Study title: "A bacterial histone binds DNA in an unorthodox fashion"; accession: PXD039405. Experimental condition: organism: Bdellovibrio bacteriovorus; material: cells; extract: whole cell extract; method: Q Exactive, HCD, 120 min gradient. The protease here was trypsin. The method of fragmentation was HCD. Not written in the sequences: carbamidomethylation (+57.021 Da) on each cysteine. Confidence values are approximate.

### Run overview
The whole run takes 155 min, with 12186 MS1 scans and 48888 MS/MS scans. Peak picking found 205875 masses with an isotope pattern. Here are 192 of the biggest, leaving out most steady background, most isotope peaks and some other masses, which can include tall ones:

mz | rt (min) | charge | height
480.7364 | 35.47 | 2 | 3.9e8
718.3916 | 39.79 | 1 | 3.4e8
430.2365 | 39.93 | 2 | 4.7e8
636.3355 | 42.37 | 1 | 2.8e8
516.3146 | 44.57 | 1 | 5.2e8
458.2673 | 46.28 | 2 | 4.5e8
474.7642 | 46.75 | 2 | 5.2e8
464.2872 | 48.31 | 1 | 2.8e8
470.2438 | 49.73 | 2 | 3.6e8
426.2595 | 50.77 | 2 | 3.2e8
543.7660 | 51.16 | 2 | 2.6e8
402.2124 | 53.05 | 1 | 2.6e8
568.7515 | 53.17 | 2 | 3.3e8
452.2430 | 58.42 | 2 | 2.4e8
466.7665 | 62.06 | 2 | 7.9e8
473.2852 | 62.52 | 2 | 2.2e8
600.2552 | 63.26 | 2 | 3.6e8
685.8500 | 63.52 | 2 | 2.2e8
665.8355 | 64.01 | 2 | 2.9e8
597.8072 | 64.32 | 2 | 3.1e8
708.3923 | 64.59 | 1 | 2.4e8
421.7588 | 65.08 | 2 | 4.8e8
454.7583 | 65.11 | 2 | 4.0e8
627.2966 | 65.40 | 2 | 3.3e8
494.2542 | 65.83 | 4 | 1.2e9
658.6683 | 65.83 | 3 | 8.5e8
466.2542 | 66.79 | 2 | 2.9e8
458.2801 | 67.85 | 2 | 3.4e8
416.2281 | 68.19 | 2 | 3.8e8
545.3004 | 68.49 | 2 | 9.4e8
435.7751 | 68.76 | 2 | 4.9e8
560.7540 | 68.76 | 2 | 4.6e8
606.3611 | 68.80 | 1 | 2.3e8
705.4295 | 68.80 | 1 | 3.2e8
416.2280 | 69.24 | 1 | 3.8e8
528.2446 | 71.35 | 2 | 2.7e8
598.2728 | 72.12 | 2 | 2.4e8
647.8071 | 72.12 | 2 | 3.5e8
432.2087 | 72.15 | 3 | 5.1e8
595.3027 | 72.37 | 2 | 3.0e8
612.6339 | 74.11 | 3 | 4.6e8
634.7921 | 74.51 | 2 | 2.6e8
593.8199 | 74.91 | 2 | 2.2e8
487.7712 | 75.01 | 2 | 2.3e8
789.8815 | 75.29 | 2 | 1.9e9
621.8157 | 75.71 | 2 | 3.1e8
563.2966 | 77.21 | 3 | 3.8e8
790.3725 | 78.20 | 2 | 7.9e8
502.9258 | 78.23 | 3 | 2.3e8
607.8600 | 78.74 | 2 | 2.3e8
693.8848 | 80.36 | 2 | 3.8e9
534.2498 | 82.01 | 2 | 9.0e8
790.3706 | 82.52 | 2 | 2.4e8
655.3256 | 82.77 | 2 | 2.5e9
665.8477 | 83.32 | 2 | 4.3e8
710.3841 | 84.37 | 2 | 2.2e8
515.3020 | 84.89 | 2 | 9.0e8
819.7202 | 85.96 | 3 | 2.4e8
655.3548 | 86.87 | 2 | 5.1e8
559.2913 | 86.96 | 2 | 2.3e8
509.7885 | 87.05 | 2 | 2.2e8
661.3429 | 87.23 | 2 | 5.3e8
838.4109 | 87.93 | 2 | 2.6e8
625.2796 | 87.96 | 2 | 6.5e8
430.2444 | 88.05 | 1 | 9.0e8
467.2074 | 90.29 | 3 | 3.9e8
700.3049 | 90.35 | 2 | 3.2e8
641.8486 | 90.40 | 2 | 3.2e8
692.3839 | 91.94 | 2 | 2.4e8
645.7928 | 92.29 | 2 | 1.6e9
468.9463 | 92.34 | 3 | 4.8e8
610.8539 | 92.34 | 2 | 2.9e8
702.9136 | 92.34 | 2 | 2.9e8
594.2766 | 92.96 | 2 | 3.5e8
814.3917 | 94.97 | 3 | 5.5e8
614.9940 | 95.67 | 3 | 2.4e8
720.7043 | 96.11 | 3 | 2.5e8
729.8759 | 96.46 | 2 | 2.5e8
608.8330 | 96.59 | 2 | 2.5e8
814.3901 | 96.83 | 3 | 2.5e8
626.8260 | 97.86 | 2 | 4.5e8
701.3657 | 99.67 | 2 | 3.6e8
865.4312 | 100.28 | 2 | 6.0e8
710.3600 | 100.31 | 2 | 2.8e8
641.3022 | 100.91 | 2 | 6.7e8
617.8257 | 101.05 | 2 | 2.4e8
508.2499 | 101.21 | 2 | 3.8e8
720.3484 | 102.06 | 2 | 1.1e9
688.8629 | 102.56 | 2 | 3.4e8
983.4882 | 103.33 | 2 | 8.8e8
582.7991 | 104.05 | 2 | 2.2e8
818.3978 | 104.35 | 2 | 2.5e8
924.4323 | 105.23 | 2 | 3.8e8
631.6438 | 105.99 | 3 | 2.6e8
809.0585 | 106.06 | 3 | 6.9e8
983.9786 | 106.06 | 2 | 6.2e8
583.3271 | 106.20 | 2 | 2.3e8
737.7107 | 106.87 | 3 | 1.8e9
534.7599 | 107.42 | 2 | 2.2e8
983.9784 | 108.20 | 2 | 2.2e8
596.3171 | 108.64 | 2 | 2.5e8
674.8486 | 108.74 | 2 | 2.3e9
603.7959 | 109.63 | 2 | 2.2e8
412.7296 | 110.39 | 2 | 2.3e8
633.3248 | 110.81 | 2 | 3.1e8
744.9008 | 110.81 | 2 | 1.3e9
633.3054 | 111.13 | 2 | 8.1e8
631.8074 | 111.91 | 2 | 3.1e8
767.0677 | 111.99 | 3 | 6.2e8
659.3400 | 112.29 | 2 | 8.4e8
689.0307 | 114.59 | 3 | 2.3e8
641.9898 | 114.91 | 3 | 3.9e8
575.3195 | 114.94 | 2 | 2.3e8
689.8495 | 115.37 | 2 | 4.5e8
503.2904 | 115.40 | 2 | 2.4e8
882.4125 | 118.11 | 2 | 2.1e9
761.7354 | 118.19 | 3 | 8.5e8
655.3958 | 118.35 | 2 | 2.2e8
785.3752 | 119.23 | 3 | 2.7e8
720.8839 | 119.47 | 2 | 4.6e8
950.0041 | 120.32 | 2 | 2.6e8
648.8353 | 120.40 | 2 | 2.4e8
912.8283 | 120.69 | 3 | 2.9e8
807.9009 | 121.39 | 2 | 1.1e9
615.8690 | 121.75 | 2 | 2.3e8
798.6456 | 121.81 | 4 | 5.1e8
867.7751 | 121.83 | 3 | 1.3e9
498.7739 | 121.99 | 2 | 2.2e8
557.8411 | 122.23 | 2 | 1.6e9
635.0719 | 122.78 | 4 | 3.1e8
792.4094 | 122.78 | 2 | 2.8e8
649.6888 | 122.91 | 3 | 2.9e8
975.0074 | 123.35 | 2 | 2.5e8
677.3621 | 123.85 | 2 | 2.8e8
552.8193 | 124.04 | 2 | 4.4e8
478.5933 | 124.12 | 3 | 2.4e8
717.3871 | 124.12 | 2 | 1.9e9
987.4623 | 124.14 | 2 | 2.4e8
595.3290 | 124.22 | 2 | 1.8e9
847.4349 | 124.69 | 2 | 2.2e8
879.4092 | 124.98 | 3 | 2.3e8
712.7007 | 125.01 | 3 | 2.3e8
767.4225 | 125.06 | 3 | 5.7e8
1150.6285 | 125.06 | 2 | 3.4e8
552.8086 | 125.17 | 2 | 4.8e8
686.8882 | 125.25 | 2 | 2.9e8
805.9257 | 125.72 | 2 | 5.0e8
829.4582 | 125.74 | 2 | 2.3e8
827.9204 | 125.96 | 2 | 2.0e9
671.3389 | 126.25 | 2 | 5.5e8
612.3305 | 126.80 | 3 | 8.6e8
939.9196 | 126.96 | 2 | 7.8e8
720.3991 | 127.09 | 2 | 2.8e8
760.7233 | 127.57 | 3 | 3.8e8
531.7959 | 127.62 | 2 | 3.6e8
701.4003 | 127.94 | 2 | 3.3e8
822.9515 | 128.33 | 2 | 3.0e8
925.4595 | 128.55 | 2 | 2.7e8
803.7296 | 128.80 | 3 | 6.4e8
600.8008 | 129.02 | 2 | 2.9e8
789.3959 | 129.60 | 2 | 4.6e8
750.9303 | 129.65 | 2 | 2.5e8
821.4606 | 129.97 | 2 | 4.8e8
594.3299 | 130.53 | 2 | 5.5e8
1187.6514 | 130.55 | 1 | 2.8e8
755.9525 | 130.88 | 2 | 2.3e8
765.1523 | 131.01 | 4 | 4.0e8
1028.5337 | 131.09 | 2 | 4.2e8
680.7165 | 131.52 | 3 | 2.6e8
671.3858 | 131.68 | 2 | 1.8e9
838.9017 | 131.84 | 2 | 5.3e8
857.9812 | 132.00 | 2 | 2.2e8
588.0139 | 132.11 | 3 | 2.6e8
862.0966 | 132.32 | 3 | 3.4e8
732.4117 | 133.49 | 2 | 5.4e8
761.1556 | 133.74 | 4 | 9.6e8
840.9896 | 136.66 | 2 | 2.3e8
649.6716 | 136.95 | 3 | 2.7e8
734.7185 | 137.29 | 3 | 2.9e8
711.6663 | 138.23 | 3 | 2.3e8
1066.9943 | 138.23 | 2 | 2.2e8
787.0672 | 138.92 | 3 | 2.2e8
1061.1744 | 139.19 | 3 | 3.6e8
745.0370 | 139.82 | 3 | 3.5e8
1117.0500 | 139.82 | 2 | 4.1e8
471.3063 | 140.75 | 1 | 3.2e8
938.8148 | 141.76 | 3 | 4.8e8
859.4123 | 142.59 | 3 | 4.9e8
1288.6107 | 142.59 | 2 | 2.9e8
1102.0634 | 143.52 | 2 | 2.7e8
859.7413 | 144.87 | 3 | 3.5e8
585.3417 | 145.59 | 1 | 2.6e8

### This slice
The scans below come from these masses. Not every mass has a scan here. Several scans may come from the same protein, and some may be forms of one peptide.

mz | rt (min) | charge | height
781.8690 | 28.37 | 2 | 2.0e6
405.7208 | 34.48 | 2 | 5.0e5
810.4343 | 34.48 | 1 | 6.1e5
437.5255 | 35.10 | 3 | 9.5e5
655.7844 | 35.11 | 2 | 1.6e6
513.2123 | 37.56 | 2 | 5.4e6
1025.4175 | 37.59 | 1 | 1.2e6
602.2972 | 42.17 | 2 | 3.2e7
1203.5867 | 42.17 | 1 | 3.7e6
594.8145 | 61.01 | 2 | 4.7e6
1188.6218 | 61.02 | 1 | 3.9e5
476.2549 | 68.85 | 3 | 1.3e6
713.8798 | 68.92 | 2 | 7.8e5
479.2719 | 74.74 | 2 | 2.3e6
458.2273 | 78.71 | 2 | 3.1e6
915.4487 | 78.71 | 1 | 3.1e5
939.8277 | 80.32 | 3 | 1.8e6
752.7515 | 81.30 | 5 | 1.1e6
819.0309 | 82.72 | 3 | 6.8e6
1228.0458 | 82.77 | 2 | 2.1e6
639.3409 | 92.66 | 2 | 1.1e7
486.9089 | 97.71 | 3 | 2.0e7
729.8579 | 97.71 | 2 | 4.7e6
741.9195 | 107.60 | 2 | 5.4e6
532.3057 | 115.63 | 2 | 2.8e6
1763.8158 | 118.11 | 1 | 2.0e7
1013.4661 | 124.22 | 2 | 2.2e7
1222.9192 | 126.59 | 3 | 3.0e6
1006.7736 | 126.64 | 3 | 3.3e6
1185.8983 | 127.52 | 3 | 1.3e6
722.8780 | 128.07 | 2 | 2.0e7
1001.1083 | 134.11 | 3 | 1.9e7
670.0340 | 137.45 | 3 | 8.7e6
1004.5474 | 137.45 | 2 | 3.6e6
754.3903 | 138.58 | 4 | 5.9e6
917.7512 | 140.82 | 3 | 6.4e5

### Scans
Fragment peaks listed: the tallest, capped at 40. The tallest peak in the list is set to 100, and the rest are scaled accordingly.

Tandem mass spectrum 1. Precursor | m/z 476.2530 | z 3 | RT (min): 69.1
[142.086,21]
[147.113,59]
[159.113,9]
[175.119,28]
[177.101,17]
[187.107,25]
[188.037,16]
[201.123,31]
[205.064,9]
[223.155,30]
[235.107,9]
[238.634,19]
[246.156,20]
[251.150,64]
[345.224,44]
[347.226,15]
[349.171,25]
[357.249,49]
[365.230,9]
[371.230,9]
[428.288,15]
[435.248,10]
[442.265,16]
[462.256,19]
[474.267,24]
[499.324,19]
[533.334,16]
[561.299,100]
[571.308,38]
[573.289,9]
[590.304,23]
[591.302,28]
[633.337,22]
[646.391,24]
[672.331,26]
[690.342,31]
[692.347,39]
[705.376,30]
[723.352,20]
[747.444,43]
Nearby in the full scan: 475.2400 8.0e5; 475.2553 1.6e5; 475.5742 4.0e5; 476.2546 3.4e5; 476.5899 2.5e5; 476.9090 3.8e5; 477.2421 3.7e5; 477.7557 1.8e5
Peak labels:
| m/z | ion |
|---|---|
| 147.113 | y1 |
| 347.226 | y3 |
| 533.334 | y5 |
| 705.376 | y7 |
| 251.150 | b2 |
| 591.302 | b12²⁺ |
| 428.288 | y4-H2O |
| 633.337 | b6-H2O |
| 223.155 | a2 |
Candidate peptides:
1) LHLDATAGDSVTVK, probable
Source protein: FliG protein (fliG, Q6MIY0)

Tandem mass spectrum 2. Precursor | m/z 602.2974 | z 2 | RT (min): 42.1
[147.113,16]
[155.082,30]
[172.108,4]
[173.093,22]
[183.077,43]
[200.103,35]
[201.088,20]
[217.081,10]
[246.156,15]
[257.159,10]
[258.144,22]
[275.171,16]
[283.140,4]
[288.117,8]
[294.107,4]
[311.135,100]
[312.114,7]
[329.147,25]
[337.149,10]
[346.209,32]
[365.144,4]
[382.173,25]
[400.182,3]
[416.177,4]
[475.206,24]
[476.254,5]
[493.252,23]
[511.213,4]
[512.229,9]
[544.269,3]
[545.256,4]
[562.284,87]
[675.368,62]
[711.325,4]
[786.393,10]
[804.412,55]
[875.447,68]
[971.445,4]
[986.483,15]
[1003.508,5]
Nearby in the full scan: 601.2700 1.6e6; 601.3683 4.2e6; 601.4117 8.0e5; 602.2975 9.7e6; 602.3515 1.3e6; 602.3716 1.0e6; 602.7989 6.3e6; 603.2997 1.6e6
Peak labels:
| m/z | ion |
|---|---|
| 147.113 | y1 |
| 275.171 | y2 |
| 346.209 | y3 |
| 562.284 | y5 |
| 675.368 | y6 |
| 804.412 | y7 |
| 875.447 | y8 |
| 1003.508 | y9 |
| 201.088 | b2 |
| 329.147 | b3 |
| 400.182 | b4 |
| 257.159 | y2-H2O |
| 258.144 | y2-NH3 |
| 544.269 | y5-H2O |
| 545.256 | y5-NH3 |
| 786.393 | y7-H2O |
| 986.483 | y9-NH3 |
| 493.252 | y9-H2O²⁺ |
| 183.077 | b2-H2O |
| 311.135 | b3-H2O |
| 382.173 | b4-H2O |
| 511.213 | b5-H2O |
| 711.325 | b7-H2O |
| 173.093 | a2 |
| 172.108 | int AQ-CO |
| 200.103 | int AQ |
| 217.081 | int SE |
| 288.117 | int SEA |
| 416.177 | int SEAQ |
Candidate peptides:
1) EAQAEISEAQK, secure
Source protein: Uncharacterized protein (Bd3304, Q6MI66)

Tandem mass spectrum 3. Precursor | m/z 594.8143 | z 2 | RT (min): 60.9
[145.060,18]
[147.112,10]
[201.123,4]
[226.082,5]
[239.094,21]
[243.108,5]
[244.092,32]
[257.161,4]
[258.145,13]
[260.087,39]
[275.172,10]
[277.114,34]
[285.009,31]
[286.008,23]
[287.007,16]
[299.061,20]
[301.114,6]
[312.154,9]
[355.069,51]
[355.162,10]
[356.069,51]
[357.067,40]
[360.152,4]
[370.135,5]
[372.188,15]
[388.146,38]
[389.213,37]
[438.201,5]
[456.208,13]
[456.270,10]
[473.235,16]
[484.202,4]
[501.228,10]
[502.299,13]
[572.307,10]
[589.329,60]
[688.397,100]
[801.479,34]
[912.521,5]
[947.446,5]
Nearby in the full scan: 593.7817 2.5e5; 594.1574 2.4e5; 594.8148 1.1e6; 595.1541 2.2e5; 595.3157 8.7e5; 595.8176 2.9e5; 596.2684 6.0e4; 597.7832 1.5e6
Peak labels:
| m/z | ion |
|---|---|
| 147.112 | y1 |
| 275.172 | y2 |
| 389.213 | y3 |
| 502.299 | y4 |
| 589.329 | y5 |
| 688.397 | y6 |
| 801.479 | y7 |
| 145.060 | b2 |
| 260.087 | b3 |
| 388.146 | b4 |
| 501.228 | b5 |
| 257.161 | y2-H2O |
| 258.145 | y2-NH3 |
| 372.188 | y3-NH3 |
| 572.307 | y5-NH3 |
| 912.521 | y8-NH3 |
| 456.270 | y8-H2O²⁺ |
| 370.135 | b4-H2O |
| 484.202 | b5-NH3 |
| 360.152 | a4 |
| 473.235 | a5 |
| 201.123 | int SI |
| 243.108 | int NQ |
| 244.092 | int DQ |
| 301.114 | int GDQ |
Candidate peptides:
1) SGDQIVSINQK, probable
2) NEKEIAQTQK, outside chance
Another sequence also explains some of the peaks.

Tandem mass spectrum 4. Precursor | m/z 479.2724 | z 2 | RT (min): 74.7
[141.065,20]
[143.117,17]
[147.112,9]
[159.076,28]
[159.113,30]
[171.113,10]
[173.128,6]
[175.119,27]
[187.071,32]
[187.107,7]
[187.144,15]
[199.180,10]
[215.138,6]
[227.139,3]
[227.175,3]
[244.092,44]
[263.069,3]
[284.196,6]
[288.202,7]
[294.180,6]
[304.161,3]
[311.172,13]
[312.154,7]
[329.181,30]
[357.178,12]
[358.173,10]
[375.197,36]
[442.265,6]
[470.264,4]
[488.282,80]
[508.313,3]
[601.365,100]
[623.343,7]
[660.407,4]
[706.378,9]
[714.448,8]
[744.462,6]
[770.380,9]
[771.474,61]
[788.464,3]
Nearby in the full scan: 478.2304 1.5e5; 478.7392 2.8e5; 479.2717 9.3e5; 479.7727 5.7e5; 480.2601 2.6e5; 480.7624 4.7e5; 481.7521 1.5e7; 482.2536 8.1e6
Peak labels:
| m/z | ion |
|---|---|
| 175.119 | y1 |
| 304.161 | y2 |
| 375.197 | y3 |
| 488.282 | y4 |
| 601.365 | y5 |
| 714.448 | y6 |
| 771.474 | y7 |
| 187.071 | b2 |
| 244.092 | b3 |
| 357.178 | b4 |
| 470.264 | b5 |
| 358.173 | y3-NH3 |
| 159.076 | a2 |
| 329.181 | a4 |
| 442.265 | a5 |
| 143.117 | int GL-CO |
| 171.113 | int GL |
| 199.180 | int LI-CO |
| 227.175 | int LI |
| 284.196 | int GLI |
Candidate peptides:
1) GEGLIIAER, secure
Source protein: ABC-type transporter involved in lipoprotein release (lolE, Q6MIL7)

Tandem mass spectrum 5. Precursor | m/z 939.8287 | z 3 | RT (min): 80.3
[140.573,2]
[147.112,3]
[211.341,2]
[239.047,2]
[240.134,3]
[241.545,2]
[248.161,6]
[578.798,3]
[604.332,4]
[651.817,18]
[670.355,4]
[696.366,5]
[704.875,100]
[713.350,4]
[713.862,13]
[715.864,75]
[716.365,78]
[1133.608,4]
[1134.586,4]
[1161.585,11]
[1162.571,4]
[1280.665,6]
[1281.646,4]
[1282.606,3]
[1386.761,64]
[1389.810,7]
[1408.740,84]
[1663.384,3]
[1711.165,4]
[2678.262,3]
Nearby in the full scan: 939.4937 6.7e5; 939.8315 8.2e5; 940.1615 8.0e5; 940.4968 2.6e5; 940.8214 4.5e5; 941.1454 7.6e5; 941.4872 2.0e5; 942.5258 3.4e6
Peak labels: none made
Candidate peptides: unidentified

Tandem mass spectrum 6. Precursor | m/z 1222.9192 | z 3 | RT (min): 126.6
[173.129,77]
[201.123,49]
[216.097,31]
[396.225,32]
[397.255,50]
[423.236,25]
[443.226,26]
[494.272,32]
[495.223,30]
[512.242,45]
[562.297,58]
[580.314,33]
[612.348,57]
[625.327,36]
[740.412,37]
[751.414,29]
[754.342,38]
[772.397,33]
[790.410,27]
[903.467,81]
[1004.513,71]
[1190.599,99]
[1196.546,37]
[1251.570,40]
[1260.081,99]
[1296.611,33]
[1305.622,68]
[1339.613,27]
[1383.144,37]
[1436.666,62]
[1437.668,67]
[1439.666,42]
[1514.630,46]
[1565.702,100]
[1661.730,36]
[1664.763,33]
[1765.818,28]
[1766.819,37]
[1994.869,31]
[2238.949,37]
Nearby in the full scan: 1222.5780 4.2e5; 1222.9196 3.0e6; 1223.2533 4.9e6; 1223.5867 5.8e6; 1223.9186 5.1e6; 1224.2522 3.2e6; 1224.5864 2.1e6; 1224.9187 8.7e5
Peak labels:
| m/z | ion |
|---|---|
| 397.255 | y3 |
| 612.348 | y5 |
| 740.412 | y6 |
| 903.467 | y7 |
| 1004.513 | y8 |
| 1190.599 | y9 |
| 1305.622 | y10 |
| 1436.666 | y11 |
| 1565.702 | y12 |
| 1664.763 | y13 |
| 1765.818 | y14 |
| 1994.869 | y16 |
| 1260.081 | y21²⁺ |
| 201.123 | b2 |
| 790.410 | b8 |
| 443.226 | y7-H2O²⁺ |
| 1251.570 | y21-NH3²⁺ |
| 512.242 | b6-H2O |
| 625.327 | b7-H2O |
| 772.397 | b8-H2O |
| 173.129 | a2 |
| 216.097 | int SQ |
| 396.225 | int PALN |
| 1437.668 | y11 iso1 |
| 1766.819 | y14 iso1 |
Candidate peptides:
1) SISQGGLFLSSAPALNENDTVEMDWTYQSQHIK, probable
Source protein: ABC-type transporter involved in lipoprotein release (lolE, Q6MIL7)

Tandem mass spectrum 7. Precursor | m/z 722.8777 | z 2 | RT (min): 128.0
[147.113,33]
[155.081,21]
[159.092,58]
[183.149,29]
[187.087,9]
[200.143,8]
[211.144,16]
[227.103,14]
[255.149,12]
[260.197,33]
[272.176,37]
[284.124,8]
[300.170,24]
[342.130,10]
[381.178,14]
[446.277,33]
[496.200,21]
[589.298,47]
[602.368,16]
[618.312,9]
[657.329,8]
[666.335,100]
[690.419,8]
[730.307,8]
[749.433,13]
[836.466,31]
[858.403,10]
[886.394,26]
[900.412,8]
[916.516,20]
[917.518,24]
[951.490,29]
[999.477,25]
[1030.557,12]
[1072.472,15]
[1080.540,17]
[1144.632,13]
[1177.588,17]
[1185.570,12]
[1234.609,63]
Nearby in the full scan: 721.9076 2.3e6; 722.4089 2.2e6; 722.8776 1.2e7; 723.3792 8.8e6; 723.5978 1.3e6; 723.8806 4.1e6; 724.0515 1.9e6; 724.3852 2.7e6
Peak labels:
| m/z | ion |
|---|---|
| 147.113 | y1 |
| 260.197 | y2 |
| 446.277 | y3 |
| 602.368 | y5 |
| 749.433 | y6 |
| 836.466 | y7 |
| 951.490 | y8 |
| 1080.540 | y9 |
| 1177.588 | y10 |
| 589.298 | y10²⁺ |
| 1234.609 | y11 |
| 666.335 | y12²⁺ |
| 211.144 | b2 |
| 900.412 | b9 |
| 999.477 | b10 |
| 657.329 | y12-H2O²⁺ |
| 183.149 | a2 |
| 155.081 | int PG |
| 227.103 | int PE |
| 272.176 | int WL-CO |
| 284.124 | int GPE |
| 300.170 | int WL |
| 342.130 | int PED |
| 381.178 | int PGPE |
| 496.200 | int PGPED |
| 159.092 | imm(W) |
Candidate peptides:
1) LPGPEDSFGVWLK, secure
Source protein: ABC-type transporter involved in lipoprotein release (lolE, Q6MIL7)

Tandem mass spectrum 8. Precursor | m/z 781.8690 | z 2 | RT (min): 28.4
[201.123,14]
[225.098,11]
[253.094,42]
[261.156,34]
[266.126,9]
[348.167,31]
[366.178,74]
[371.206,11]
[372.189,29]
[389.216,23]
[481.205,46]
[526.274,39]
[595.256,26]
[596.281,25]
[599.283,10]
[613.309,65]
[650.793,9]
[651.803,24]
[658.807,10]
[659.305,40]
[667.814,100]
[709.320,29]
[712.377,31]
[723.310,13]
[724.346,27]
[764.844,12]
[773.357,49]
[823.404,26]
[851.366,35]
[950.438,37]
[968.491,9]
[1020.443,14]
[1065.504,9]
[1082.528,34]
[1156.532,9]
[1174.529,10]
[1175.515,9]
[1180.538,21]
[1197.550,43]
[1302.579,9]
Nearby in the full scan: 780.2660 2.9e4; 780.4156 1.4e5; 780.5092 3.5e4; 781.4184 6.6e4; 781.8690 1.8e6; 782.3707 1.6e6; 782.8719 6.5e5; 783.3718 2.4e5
Peak labels:
| m/z | ion |
|---|---|
| 261.156 | y2 |
| 389.216 | y3 |
| 526.274 | y4 |
| 613.309 | y5 |
| 712.377 | y6 |
| 968.491 | y8 |
| 1082.528 | y9 |
| 1197.550 | y10 |
| 599.283 | y10²⁺ |
| 667.814 | y11²⁺ |
| 724.346 | y12²⁺ |
| 366.178 | b3 |
| 481.205 | b4 |
| 595.256 | b5 |
| 723.310 | b6 |
| 851.366 | b7 |
| 950.438 | b8 |
| 1174.529 | b10 |
| 1302.579 | b11 |
| 651.803 | b11²⁺ |
| 371.206 | y3-H2O |
| 372.189 | y3-NH3 |
| 596.281 | y5-NH3 |
| 823.404 | y7-NH3 |
| 1065.504 | y9-NH3 |
| 1180.538 | y10-NH3 |
| 658.807 | y11-H2O²⁺ |
| 659.305 | y11-NH3²⁺ |
| 348.167 | b3-H2O |
| 1020.443 | b9-NH3 |
| 1156.532 | b10-H2O |
| 201.123 | a2 |
| 773.357 | parent-NH3²⁺ |
| 225.098 | int SH |
| 253.094 | int HD |
| 266.126 | int HQ |
Candidate peptides:
1) DIHDNQQVSHQNK, secure
Source protein: Sec-independent protein translocase protein TatA (tatA, Q6ML26)

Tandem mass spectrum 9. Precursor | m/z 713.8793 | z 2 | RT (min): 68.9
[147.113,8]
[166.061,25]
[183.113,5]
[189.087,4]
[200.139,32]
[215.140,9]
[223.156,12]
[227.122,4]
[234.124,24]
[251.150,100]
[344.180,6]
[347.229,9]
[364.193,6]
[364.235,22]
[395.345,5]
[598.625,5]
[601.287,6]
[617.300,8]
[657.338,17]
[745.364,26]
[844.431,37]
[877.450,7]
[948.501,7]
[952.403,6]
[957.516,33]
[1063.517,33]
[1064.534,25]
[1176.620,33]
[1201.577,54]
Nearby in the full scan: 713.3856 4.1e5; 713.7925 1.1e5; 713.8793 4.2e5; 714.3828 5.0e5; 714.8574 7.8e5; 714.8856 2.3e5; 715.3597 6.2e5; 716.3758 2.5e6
The same neutral mass as scan 1, in a different charge state and at about the same time. Recurring here: that scan's b2, y1 and y3.
Peak labels:
| m/z | ion |
|---|---|
| 147.113 | y1 |
| 347.229 | y3 |
| 948.501 | y10 |
| 1063.517 | y11 |
| 1176.620 | y12 |
| 657.338 | y13²⁺ |
| 251.150 | b2 |
| 364.235 | b3 |
| 223.156 | a2 |
Candidate peptides:
1) LHLDATAGDSVTVK, secure
Source protein: FliG protein (fliG, Q6MIY0)

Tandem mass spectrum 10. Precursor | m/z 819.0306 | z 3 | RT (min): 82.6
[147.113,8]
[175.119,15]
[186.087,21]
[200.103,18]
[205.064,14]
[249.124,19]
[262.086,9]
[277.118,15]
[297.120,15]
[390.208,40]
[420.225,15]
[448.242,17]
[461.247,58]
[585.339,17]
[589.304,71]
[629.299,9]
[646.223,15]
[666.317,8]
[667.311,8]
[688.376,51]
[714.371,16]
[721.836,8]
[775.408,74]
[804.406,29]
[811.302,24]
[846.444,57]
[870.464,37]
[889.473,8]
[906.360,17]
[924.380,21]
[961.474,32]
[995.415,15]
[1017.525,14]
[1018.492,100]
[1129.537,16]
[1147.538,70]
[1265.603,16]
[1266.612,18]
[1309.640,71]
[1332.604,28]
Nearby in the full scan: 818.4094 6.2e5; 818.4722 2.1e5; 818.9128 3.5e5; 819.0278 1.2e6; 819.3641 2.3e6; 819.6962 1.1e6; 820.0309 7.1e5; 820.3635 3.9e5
Peak labels:
| m/z | ion |
|---|---|
| 175.119 | y1 |
| 390.208 | y4 |
| 461.247 | y5 |
| 589.304 | y6 |
| 688.376 | y7 |
| 775.408 | y8 |
| 846.444 | y9 |
| 961.474 | y10 |
| 1018.492 | y11 |
| 1147.538 | y12 |
| 1332.604 | y14 |
| 205.064 | b2 |
| 262.086 | b3 |
| 811.302 | b8 |
| 924.380 | b9 |
| 995.415 | b10 |
| 1129.537 | y12-H2O |
| 629.299 | y13-H2O²⁺ |
| 721.836 | y15-H2O²⁺ |
| 906.360 | b9-H2O |
| 186.087 | int QG |
| 200.103 | int AQ |
| 249.124 | int EF-CO |
| 277.118 | int EF |
Candidate peptides:
1) GM(+15.99)GASDEFIAQGQEGDASVQAGGTR, secure
Source protein: Uncharacterized protein (Bd3304, Q6MI66)
Likely also present: IGTVTM(+15.99)NVGEAVTAEK, charge 2, m/z 818.42; its peaks: y1 147.113, y4 448.242, y8 804.406, y10 1017.525, y12 1265.603

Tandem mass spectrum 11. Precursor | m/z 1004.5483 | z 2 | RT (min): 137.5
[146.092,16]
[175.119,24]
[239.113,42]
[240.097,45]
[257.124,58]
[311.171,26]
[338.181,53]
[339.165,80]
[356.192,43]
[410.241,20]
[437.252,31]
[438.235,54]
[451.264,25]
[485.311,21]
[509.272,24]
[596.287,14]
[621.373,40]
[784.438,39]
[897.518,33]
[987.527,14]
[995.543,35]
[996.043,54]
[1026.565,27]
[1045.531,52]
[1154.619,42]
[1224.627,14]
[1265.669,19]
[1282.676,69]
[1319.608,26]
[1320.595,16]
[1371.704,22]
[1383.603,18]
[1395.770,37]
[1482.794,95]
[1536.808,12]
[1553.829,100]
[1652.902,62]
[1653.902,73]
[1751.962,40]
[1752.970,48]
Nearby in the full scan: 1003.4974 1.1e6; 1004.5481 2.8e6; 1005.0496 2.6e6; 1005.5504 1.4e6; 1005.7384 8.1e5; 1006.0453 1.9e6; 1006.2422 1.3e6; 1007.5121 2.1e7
Peak labels:
| m/z | ion |
|---|---|
| 175.119 | y1 |
| 338.181 | y2 |
| 451.264 | y3 |
| 621.373 | y5 |
| 784.438 | y6 |
| 897.518 | y7 |
| 1026.565 | y8 |
| 1154.619 | y9 |
| 1282.676 | y10 |
| 1395.770 | y11 |
| 1482.794 | y12 |
| 1553.829 | y13 |
| 1652.902 | y14 |
| 1751.962 | y15 |
| 257.124 | b2 |
| 356.192 | b3 |
| 1536.808 | y13-NH3 |
| 239.113 | b2-H2O |
| 240.097 | b2-NH3 |
| 339.165 | b3-NH3 |
| 437.252 | b4-H2O |
| 438.235 | b4-NH3 |
| 509.272 | b5-NH3 |
| 1653.902 | b15-NH3 |
| 995.543 | parent-H2O²⁺ |
| 996.043 | parent-NH3²⁺ |
| 1752.970 | y15 iso1 |
Candidate peptides:
1) QQVVASLQQELYGLLYR, secure
Source protein: Uncharacterized protein (Bd3304, Q6MI66)

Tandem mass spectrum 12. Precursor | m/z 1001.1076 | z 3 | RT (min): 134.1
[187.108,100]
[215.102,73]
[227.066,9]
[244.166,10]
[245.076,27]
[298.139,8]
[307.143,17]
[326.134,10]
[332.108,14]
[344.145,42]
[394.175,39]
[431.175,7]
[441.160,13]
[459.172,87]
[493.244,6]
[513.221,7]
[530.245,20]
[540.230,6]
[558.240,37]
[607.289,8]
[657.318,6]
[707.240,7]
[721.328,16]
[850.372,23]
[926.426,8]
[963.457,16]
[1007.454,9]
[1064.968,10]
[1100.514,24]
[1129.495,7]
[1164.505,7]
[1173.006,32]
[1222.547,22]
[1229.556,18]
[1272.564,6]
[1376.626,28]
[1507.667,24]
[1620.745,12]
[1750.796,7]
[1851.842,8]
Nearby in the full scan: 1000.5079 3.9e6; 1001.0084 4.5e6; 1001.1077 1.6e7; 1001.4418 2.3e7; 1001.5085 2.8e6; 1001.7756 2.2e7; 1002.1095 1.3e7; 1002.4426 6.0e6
Peak labels:
| m/z | ion |
|---|---|
| 307.143 | y2 |
| 394.175 | y3 |
| 493.244 | y4 |
| 607.289 | y5 |
| 721.328 | y6 |
| 850.372 | y7 |
| 963.457 | y8 |
| 1100.514 | y9 |
| 1229.556 | y10 |
| 1376.626 | y11 |
| 1507.667 | y12 |
| 1620.745 | y13 |
| 1007.454 | y16²⁺ |
| 1064.968 | y17²⁺ |
| 1129.495 | y18²⁺ |
| 1173.006 | y19²⁺ |
| 1222.547 | y20²⁺ |
| 215.102 | b2 |
| 344.145 | b3 |
| 459.172 | b4 |
| 558.240 | b5 |
| 326.134 | b3-H2O |
| 441.160 | b4-H2O |
| 540.230 | b5-H2O |
| 187.108 | a2 |
| 431.175 | a4 |
| 530.245 | a5 |
| 227.066 | int ED-H2O |
| 245.076 | int ED |
| 332.108 | int SED |
Candidate peptides:
1) DVEDVVSEDYTELMFEHIENNVSCK, secure
Source protein: Uncharacterized protein (Bd3304, Q6MI66)

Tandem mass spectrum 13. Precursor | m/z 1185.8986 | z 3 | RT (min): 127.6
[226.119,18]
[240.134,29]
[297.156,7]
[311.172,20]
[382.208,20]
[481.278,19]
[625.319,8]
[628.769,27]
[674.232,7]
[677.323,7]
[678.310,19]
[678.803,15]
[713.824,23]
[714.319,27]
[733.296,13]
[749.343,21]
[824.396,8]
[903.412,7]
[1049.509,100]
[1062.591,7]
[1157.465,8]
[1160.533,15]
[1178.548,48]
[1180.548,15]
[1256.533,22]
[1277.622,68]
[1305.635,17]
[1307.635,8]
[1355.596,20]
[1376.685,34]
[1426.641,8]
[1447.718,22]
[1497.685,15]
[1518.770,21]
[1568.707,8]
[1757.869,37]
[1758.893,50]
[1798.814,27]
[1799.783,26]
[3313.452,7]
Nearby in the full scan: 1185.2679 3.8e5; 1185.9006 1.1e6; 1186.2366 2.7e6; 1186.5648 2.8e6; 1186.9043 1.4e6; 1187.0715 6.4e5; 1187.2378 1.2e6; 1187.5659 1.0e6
Peak labels:
| m/z | ion |
|---|---|
| 677.323 | y6 |
| 824.396 | y7 |
| 1049.509 | y9 |
| 1178.548 | y10 |
| 1277.622 | y11 |
| 1376.685 | y12 |
| 1447.718 | y13 |
| 1518.770 | y14 |
| 1757.869 | y17 |
| 674.232 | b6 |
| 1157.465 | b10 |
| 1256.533 | b11 |
| 628.769 | b11²⁺ |
| 1355.596 | b12 |
| 678.310 | b12²⁺ |
| 1426.641 | b13 |
| 713.824 | b13²⁺ |
| 1497.685 | b14 |
| 749.343 | b14²⁺ |
| 1568.707 | b15 |
| 1798.814 | b17 |
| 1160.533 | y10-H2O |
| 1180.548 | b24-H2O²⁺ |
| 226.119 | int PQ |
| 240.134 | int PAA |
| 311.172 | int PAAA |
| 382.208 | int PAAAA |
| 481.278 | int PAAAAV |
| 625.319 | int PEEVVA |
| 733.296 | int PQFNMD |
Candidate peptides:
1) DQDGEEKPEEVVAAATEPAAAAVVEPQFNMDAVK, probable
Source protein: FliG protein (fliG, Q6MIY0)

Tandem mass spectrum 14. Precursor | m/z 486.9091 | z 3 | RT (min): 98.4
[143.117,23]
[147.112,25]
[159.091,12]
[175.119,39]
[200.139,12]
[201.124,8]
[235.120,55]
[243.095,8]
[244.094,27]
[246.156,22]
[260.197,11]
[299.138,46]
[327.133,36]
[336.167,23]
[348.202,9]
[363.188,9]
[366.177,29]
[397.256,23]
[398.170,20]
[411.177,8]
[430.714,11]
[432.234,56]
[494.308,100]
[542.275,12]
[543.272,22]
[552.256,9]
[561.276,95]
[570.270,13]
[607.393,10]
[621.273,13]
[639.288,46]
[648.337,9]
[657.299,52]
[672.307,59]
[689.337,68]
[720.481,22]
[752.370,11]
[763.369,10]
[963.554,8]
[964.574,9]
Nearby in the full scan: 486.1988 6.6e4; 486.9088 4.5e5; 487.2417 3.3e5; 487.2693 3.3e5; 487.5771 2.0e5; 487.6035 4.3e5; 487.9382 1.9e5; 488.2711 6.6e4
Peak labels:
| m/z | ion |
|---|---|
| 175.119 | y1 |
| 246.156 | y2 |
| 432.234 | y3 |
| 561.276 | y4 |
| 689.337 | y5 |
| 366.177 | b3 |
| 570.270 | b5 |
| 657.299 | b6 |
| 543.272 | y4-H2O |
| 672.307 | y5-NH3 |
| 336.167 | y5-H2O²⁺ |
| 552.256 | b5-H2O |
| 639.288 | b6-H2O |
| 752.370 | b7-H2O |
| 201.124 | a2 |
| 542.275 | a5 |
| 159.091 | imm(W) |
Candidate peptides:
1) EVHGFSIQEWAR, secure
Source protein: Uncharacterized protein (Bd3304, Q6MI66)

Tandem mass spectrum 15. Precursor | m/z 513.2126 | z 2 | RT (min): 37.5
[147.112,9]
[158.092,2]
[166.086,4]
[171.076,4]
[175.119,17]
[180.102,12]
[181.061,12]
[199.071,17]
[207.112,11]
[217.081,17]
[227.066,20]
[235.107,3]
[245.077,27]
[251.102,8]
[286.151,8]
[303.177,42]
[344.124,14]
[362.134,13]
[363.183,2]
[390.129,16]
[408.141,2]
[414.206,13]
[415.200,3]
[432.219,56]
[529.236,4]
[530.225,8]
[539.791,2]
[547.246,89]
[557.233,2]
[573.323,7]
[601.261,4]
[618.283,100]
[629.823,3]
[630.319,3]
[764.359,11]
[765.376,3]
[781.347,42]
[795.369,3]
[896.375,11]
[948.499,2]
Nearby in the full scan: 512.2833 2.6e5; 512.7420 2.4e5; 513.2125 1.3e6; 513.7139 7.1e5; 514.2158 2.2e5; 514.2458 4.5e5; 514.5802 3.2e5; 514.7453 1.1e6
Peak labels:
| m/z | ion |
|---|---|
| 175.119 | y1 |
| 303.177 | y2 |
| 432.219 | y3 |
| 547.246 | y4 |
| 618.283 | y5 |
| 781.347 | y6 |
| 896.375 | y7 |
| 245.077 | b2 |
| 408.141 | b3 |
| 158.092 | y1-NH3 |
| 286.151 | y2-NH3 |
| 414.206 | y3-H2O |
| 529.236 | y4-H2O |
| 530.225 | y4-NH3 |
| 601.261 | y5-NH3 |
| 227.066 | b2-H2O |
| 390.129 | b3-H2O |
| 217.081 | a2 |
| 207.112 | int YA-CO |
| 235.107 | int YA |
Candidate peptides:
1) EDYADEQR, secure
Source protein: Uncharacterized protein (Bd3304, Q6MI66)

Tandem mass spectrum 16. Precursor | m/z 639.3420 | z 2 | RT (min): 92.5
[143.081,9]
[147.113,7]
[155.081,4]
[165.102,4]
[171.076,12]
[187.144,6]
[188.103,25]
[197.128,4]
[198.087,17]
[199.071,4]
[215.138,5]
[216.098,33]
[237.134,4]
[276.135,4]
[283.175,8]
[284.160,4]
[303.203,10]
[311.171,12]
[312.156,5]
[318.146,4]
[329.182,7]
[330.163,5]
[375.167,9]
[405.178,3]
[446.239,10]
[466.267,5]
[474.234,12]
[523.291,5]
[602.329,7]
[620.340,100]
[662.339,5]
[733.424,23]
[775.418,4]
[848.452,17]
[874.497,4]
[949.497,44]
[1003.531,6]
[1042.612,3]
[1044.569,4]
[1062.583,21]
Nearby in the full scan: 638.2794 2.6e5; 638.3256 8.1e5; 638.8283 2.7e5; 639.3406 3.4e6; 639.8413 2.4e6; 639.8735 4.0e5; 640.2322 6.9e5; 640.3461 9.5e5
Peak labels:
| m/z | ion |
|---|---|
| 147.113 | y1 |
| 303.203 | y3 |
| 466.267 | y4 |
| 523.291 | y5 |
| 620.340 | y6 |
| 733.424 | y7 |
| 848.452 | y8 |
| 949.497 | y9 |
| 1062.583 | y10 |
| 216.098 | b2 |
| 329.182 | b3 |
| 1044.569 | y10-H2O |
| 198.087 | b2-H2O |
| 199.071 | b2-NH3 |
| 311.171 | b3-H2O |
| 312.156 | b3-NH3 |
| 188.103 | a2 |
| 155.081 | int PG |
| 187.144 | int TL-CO |
| 197.128 | int TL-H2O |
| 215.138 | int TL |
| 318.146 | int PGY |
| 330.163 | int LTD |
| 375.167 | int PGYG |
| 474.234 | int PGYGV |
Candidate peptides:
1) NTLTDIPGYGVK, secure
Source protein: ABC-type transporter involved in lipoprotein release (lolE, Q6MIL7)

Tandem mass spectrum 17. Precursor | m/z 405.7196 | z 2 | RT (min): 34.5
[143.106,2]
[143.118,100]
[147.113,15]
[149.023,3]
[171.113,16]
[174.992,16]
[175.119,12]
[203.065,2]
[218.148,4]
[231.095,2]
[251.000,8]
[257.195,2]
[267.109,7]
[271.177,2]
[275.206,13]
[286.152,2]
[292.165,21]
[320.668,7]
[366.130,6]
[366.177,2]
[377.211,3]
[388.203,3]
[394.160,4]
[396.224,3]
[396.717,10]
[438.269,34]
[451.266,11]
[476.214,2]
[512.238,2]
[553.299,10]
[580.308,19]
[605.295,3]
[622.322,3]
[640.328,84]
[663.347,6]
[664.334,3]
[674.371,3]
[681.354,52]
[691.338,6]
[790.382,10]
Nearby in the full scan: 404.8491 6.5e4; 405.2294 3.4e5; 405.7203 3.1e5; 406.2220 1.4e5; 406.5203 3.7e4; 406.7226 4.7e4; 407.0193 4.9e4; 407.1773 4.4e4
Peak labels:
| m/z | ion |
|---|---|
| 147.113 | y1 |
| 275.206 | y2 |
| 438.269 | y3 |
| 553.299 | y4 |
| 640.328 | y5 |
| 320.668 | y5²⁺ |
| 377.211 | y6²⁺ |
| 171.113 | b2 |
| 664.334 | b6 |
| 257.195 | y2-H2O |
| 622.322 | y5-H2O |
| 143.118 | a2 |
| 396.717 | parent-H2O²⁺ |
| 203.065 | int SD |
| 292.165 | int YK |
| 366.130 | int SDY |
Candidate peptides:
1) GLSDYKK, secure
Source protein: Uncharacterized protein (Bd3304, Q6MI66)

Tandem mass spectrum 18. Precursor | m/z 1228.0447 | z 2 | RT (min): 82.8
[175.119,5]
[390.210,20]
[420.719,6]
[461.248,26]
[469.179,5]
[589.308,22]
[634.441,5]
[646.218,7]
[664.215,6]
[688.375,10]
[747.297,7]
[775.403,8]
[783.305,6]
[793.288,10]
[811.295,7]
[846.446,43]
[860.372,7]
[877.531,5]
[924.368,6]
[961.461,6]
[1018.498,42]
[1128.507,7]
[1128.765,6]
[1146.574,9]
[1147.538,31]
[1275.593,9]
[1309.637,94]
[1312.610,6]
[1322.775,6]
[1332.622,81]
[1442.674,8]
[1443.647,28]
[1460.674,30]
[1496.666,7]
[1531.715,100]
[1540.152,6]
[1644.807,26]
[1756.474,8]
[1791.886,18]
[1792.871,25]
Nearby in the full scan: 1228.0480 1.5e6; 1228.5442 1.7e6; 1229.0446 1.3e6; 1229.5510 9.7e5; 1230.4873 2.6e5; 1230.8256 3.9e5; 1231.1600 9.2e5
Same neutral mass as scan 10, at another charge and at about the same time. Shared peaks include that scan's y6, y7, y8, y9, y10, y11, y12 and y14.
Peak labels:
| m/z | ion |
|---|---|
| 175.119 | y1 |
| 390.210 | y4 |
| 461.248 | y5 |
| 589.308 | y6 |
| 688.375 | y7 |
| 775.403 | y8 |
| 846.446 | y9 |
| 961.461 | y10 |
| 1018.498 | y11 |
| 1147.538 | y12 |
| 1275.593 | y13 |
| 1332.622 | y14 |
| 1460.674 | y15 |
| 1531.715 | y16 |
| 1644.807 | y17 |
| 1791.886 | y18 |
| 811.295 | b8 |
| 924.368 | b9 |
| 1442.674 | y15-H2O |
| 1443.647 | y15-NH3 |
| 646.218 | b7-H2O |
| 747.297 | b8-CH4SO |
| 793.288 | b8-H2O |
| 783.305 | a8 |
Candidate peptides:
1) GM(+15.99)GASDEFIAQGQEGDASVQAGGTR, secure
Source protein: Uncharacterized protein (Bd3304, Q6MI66)

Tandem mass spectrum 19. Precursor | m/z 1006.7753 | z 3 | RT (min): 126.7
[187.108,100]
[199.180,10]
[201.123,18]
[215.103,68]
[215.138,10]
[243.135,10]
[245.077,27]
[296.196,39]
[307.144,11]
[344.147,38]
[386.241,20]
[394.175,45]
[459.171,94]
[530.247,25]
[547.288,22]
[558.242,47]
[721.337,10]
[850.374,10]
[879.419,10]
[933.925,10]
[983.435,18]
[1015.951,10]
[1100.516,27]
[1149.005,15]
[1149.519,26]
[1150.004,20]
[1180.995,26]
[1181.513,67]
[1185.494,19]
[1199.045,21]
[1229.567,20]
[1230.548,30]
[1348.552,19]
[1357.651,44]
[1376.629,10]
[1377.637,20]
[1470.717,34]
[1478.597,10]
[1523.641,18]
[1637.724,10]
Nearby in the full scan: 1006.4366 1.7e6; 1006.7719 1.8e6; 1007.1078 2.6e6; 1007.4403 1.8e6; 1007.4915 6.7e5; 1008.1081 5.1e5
Peak labels:
| m/z | ion |
|---|---|
| 307.144 | y2 |
| 394.175 | y3 |
| 721.337 | y6 |
| 850.374 | y7 |
| 1100.516 | y9 |
| 1229.567 | y10 |
| 1376.629 | y11 |
| 933.925 | y15²⁺ |
| 1180.995 | y19²⁺ |
| 1230.548 | y20²⁺ |
| 215.103 | b2 |
| 344.147 | b3 |
| 459.171 | b4 |
| 558.242 | b5 |
| 1149.005 | b19²⁺ |
| 187.108 | a2 |
| 530.247 | a5 |
| 215.138 | int EL-CO |
| 243.135 | int EL |
| 245.077 | int ED |
| 1377.637 | y11 iso1 |
Candidate peptides:
1) DVEDVVSEDYTELM(+15.99)FEHIENNVSCK as its M+1 isotope, secure
Source protein: Uncharacterized protein (Bd3304, Q6MI66)

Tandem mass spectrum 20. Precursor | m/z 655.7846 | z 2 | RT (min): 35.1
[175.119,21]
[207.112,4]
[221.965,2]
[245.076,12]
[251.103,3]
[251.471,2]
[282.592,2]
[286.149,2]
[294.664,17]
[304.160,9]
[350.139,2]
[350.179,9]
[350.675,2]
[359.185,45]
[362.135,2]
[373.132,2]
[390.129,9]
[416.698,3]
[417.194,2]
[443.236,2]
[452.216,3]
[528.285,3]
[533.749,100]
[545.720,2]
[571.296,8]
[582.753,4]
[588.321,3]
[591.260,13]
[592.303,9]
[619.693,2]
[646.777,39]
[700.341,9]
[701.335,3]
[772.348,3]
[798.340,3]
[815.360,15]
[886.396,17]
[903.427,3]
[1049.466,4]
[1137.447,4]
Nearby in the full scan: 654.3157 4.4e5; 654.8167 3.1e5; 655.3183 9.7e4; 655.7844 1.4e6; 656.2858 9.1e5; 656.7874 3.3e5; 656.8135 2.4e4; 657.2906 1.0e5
Against scan 15, this peptide measures about 285.14 Da heavier. Recurring here: scan 15's b2 and y1. Moved by the same mass: that scan's y2 to 588.321 (y4 here), y5 to 903.427 (y7 here).
Peak labels:
| m/z | ion |
|---|---|
| 175.119 | y1 |
| 304.160 | y2 |
| 588.321 | y4 |
| 359.185 | y5²⁺ |
| 416.698 | y6²⁺ |
| 903.427 | y7 |
| 452.216 | y7²⁺ |
| 533.749 | y8²⁺ |
| 591.260 | y9²⁺ |
| 245.076 | b2 |
| 286.149 | y2-H2O |
| 443.236 | y3-NH3 |
| 571.296 | y4-NH3 |
| 700.341 | y5-NH3 |
| 350.179 | y5-H2O²⁺ |
| 350.675 | y5-NH3²⁺ |
| 815.360 | y6-NH3 |
| 886.396 | y7-NH3 |
| 1049.466 | y8-NH3 |
| 582.753 | y9-NH3²⁺ |
| 390.129 | b3-H2O |
| 646.777 | parent-H2O²⁺ |
| 373.132 | int DEQ |
Candidate peptides:
1) EDYADEQRER, secure
Source protein: Uncharacterized protein (Bd3304, Q6MI66)

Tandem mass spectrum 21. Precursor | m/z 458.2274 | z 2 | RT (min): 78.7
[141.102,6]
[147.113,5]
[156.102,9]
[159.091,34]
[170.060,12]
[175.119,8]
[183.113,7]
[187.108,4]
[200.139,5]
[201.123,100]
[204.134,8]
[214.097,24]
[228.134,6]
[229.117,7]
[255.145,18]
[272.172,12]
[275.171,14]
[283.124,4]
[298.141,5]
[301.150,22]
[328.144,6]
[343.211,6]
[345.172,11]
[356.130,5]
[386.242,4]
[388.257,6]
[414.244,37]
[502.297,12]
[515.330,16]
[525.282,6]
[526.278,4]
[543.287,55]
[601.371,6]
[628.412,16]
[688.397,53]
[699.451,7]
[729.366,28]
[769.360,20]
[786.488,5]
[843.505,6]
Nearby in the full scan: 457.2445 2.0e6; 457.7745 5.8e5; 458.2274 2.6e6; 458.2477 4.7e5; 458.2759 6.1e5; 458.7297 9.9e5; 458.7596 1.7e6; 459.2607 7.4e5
Peak labels:
| m/z | ion |
|---|---|
| 175.119 | y1 |
| 272.172 | y2 |
| 343.211 | y3 |
| 414.244 | y4 |
| 543.287 | y5 |
| 729.366 | y6 |
| 255.145 | y2-NH3 |
| 525.282 | y5-H2O |
| 345.172 | a2 |
| 159.091 | imm(W) |
Candidate peptides:
1) WWEAAPR, secure
Source protein: ABC-type transporter involved in lipoprotein release (lolE, Q6MIL7)
Likely also present: DISVNIAGK, charge 2, m/z 458.76; its peaks: y1 147.113, y2 204.134, b2 229.117, y3 275.171, y4 388.257, y5 502.297, y7 688.397

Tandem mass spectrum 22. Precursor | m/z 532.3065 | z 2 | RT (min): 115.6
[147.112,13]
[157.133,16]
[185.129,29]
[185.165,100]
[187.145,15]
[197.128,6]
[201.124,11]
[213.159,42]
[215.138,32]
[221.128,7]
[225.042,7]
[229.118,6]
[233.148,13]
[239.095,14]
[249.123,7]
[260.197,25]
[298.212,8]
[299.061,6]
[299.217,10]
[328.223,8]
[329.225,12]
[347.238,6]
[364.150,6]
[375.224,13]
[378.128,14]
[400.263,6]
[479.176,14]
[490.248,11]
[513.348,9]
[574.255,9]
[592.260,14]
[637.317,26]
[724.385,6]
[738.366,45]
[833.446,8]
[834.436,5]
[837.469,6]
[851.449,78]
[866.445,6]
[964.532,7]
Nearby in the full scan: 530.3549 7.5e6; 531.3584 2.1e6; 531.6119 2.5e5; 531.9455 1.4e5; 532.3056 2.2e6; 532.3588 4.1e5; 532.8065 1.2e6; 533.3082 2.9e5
Peak labels:
| m/z | ion |
|---|---|
| 147.112 | y1 |
| 260.197 | y2 |
| 375.224 | y3 |
| 490.248 | y4 |
| 637.317 | y5 |
| 738.366 | y6 |
| 851.449 | y7 |
| 964.532 | y8 |
| 213.159 | b2 |
| 833.446 | y7-H2O |
| 185.165 | a2 |
| 187.145 | int LT-CO |
| 197.128 | int LT-H2O |
| 201.124 | int DL-CO |
| 215.138 | int LT |
| 221.128 | int TF-CO |
| 229.118 | int DL |
| 249.123 | int TF |
| 328.223 | int ILT |
| 364.150 | int TFD |
| 378.128 | int FDD |
| 479.176 | int TFDD |
Candidate peptides:
1) VILTFDDLK, secure
Source protein: FliG protein (fliG, Q6MIY0)

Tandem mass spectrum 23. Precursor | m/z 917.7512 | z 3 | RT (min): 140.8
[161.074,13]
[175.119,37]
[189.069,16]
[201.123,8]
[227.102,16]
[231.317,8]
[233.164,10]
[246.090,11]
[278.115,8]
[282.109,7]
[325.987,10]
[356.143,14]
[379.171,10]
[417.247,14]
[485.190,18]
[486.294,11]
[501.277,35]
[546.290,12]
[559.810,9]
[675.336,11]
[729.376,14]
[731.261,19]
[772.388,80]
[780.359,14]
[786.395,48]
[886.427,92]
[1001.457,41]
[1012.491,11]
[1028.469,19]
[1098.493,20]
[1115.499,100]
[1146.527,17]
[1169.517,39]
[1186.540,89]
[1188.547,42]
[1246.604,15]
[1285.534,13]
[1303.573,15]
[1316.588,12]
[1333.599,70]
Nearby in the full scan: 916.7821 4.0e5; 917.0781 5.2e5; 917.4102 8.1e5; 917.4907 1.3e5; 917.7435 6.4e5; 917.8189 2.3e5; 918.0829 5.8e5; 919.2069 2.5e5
Peak labels:
| m/z | ion |
|---|---|
| 175.119 | y1 |
| 417.247 | y3 |
| 546.290 | y4 |
| 675.336 | y5 |
| 772.388 | y6 |
| 886.427 | y7 |
| 1001.457 | y8 |
| 1115.499 | y9 |
| 1186.540 | y10 |
| 1333.599 | y11 |
| 189.069 | b2 |
| 1303.573 | b12 |
| 1169.517 | y10-NH3 |
| 1316.588 | y11-NH3 |
| 1285.534 | b12-H2O |
| 161.074 | a2 |
| 227.102 | int PE |
| 485.190 | int PEEE |
| 731.261 | int PEEEMD |
Candidate peptides:
1) GMSPEEEMDLLALFANDNPEELER as its M+2 isotope, secure
Source protein: FliG protein (fliG, Q6MIY0)

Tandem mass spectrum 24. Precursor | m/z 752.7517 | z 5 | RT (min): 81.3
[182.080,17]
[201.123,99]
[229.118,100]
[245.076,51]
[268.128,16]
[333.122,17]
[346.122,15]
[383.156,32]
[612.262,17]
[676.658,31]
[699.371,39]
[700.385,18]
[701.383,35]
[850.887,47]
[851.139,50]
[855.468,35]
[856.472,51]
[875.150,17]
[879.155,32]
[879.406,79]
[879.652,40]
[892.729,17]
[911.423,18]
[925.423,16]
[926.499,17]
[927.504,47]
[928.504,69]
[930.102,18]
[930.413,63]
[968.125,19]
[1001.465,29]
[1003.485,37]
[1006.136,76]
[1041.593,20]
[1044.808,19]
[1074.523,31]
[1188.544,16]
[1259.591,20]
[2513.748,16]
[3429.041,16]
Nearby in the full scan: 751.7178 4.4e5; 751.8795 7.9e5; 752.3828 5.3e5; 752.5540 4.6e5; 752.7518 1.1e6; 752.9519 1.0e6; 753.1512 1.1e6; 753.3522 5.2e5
Peak labels: none made
Candidate peptides: no reliable match

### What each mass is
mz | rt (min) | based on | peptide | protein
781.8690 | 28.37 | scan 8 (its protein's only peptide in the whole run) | DIHDNQQVSHQNK | tatA (rests on one peptide)
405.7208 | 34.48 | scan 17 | GLSDYKK | Uncharacterized protein (Q6MI66)
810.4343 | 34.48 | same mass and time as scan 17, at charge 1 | GLSDYKK | Uncharacterized protein (Q6MI66)
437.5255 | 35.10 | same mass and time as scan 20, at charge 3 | EDYADEQRER | Uncharacterized protein (Q6MI66)
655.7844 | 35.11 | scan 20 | EDYADEQRER | Uncharacterized protein (Q6MI66)
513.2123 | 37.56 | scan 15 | EDYADEQR | Uncharacterized protein (Q6MI66)
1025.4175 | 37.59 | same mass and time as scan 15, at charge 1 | EDYADEQR | Uncharacterized protein (Q6MI66)
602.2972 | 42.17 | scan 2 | EAQAEISEAQK | Uncharacterized protein (Q6MI66)
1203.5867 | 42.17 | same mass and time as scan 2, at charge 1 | EAQAEISEAQK | Uncharacterized protein (Q6MI66)
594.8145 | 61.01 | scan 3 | SGDQIVSINQK | -
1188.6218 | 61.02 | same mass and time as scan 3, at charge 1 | SGDQIVSINQK | -
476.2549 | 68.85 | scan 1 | LHLDATAGDSVTVK | fliG
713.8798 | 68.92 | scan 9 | LHLDATAGDSVTVK | fliG
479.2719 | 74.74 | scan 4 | GEGLIIAER | lolE
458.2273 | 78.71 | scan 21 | WWEAAPR | lolE
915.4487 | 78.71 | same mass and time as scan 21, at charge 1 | WWEAAPR | lolE
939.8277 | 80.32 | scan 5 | unlabelled | -
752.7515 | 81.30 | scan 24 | unlabelled | -
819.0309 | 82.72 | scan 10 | GM(+15.99)GASDEFIAQGQEGDASVQAGGTR | Uncharacterized protein (Q6MI66)
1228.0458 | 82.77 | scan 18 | GM(+15.99)GASDEFIAQGQEGDASVQAGGTR | Uncharacterized protein (Q6MI66)
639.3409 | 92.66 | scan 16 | NTLTDIPGYGVK | lolE
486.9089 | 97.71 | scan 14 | EVHGFSIQEWAR | Uncharacterized protein (Q6MI66)
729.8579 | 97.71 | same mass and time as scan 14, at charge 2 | EVHGFSIQEWAR | Uncharacterized protein (Q6MI66)
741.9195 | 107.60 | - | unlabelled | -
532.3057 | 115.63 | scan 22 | VILTFDDLK | fliG
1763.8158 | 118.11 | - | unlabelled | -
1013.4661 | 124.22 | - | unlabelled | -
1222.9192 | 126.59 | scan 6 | SISQGGLFLSSAPALNENDTVEMDWTYQSQHIK | lolE
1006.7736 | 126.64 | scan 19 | DVEDVVSEDYTELM(+15.99)FEHIENNVSCK as its M+1 isotope | Uncharacterized protein (Q6MI66)
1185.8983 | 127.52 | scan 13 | DQDGEEKPEEVVAAATEPAAAAVVEPQFNMDAVK | fliG
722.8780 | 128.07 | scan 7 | LPGPEDSFGVWLK | lolE
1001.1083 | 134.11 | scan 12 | DVEDVVSEDYTELMFEHIENNVSCK | Uncharacterized protein (Q6MI66)
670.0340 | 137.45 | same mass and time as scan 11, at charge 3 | QQVVASLQQELYGLLYR | Uncharacterized protein (Q6MI66)
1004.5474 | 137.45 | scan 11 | QQVVASLQQELYGLLYR | Uncharacterized protein (Q6MI66)
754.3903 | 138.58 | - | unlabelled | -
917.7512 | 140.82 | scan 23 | GMSPEEEMDLLALFANDNPEELER as its M+2 isotope | fliG

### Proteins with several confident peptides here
- Scans 1, 9, 13, 22 and 23: 4 peptides of FliG protein (fliG, Q6MIY0). These scans cover residues 129-142, 211-244, 444-467 and 471-479 of its 577 residues.
- Scans 2, 10, 11, 12, 14, 15, 17, 18, 19 and 20: 8 peptides of Uncharacterized protein (Bd3304, Q6MI66). These scans cover residues 56-66, 88-112, 116-152, 188-194, 225-234 and 643-659 of its 717 residues.
- Scans 4, 6, 7, 16 and 21: 5 peptides of ABC-type transporter involved in lipoprotein release (lolE, Q6MIL7). These scans cover residues 132-138, 156-188, 197-208 and 228-249 of its 264 residues.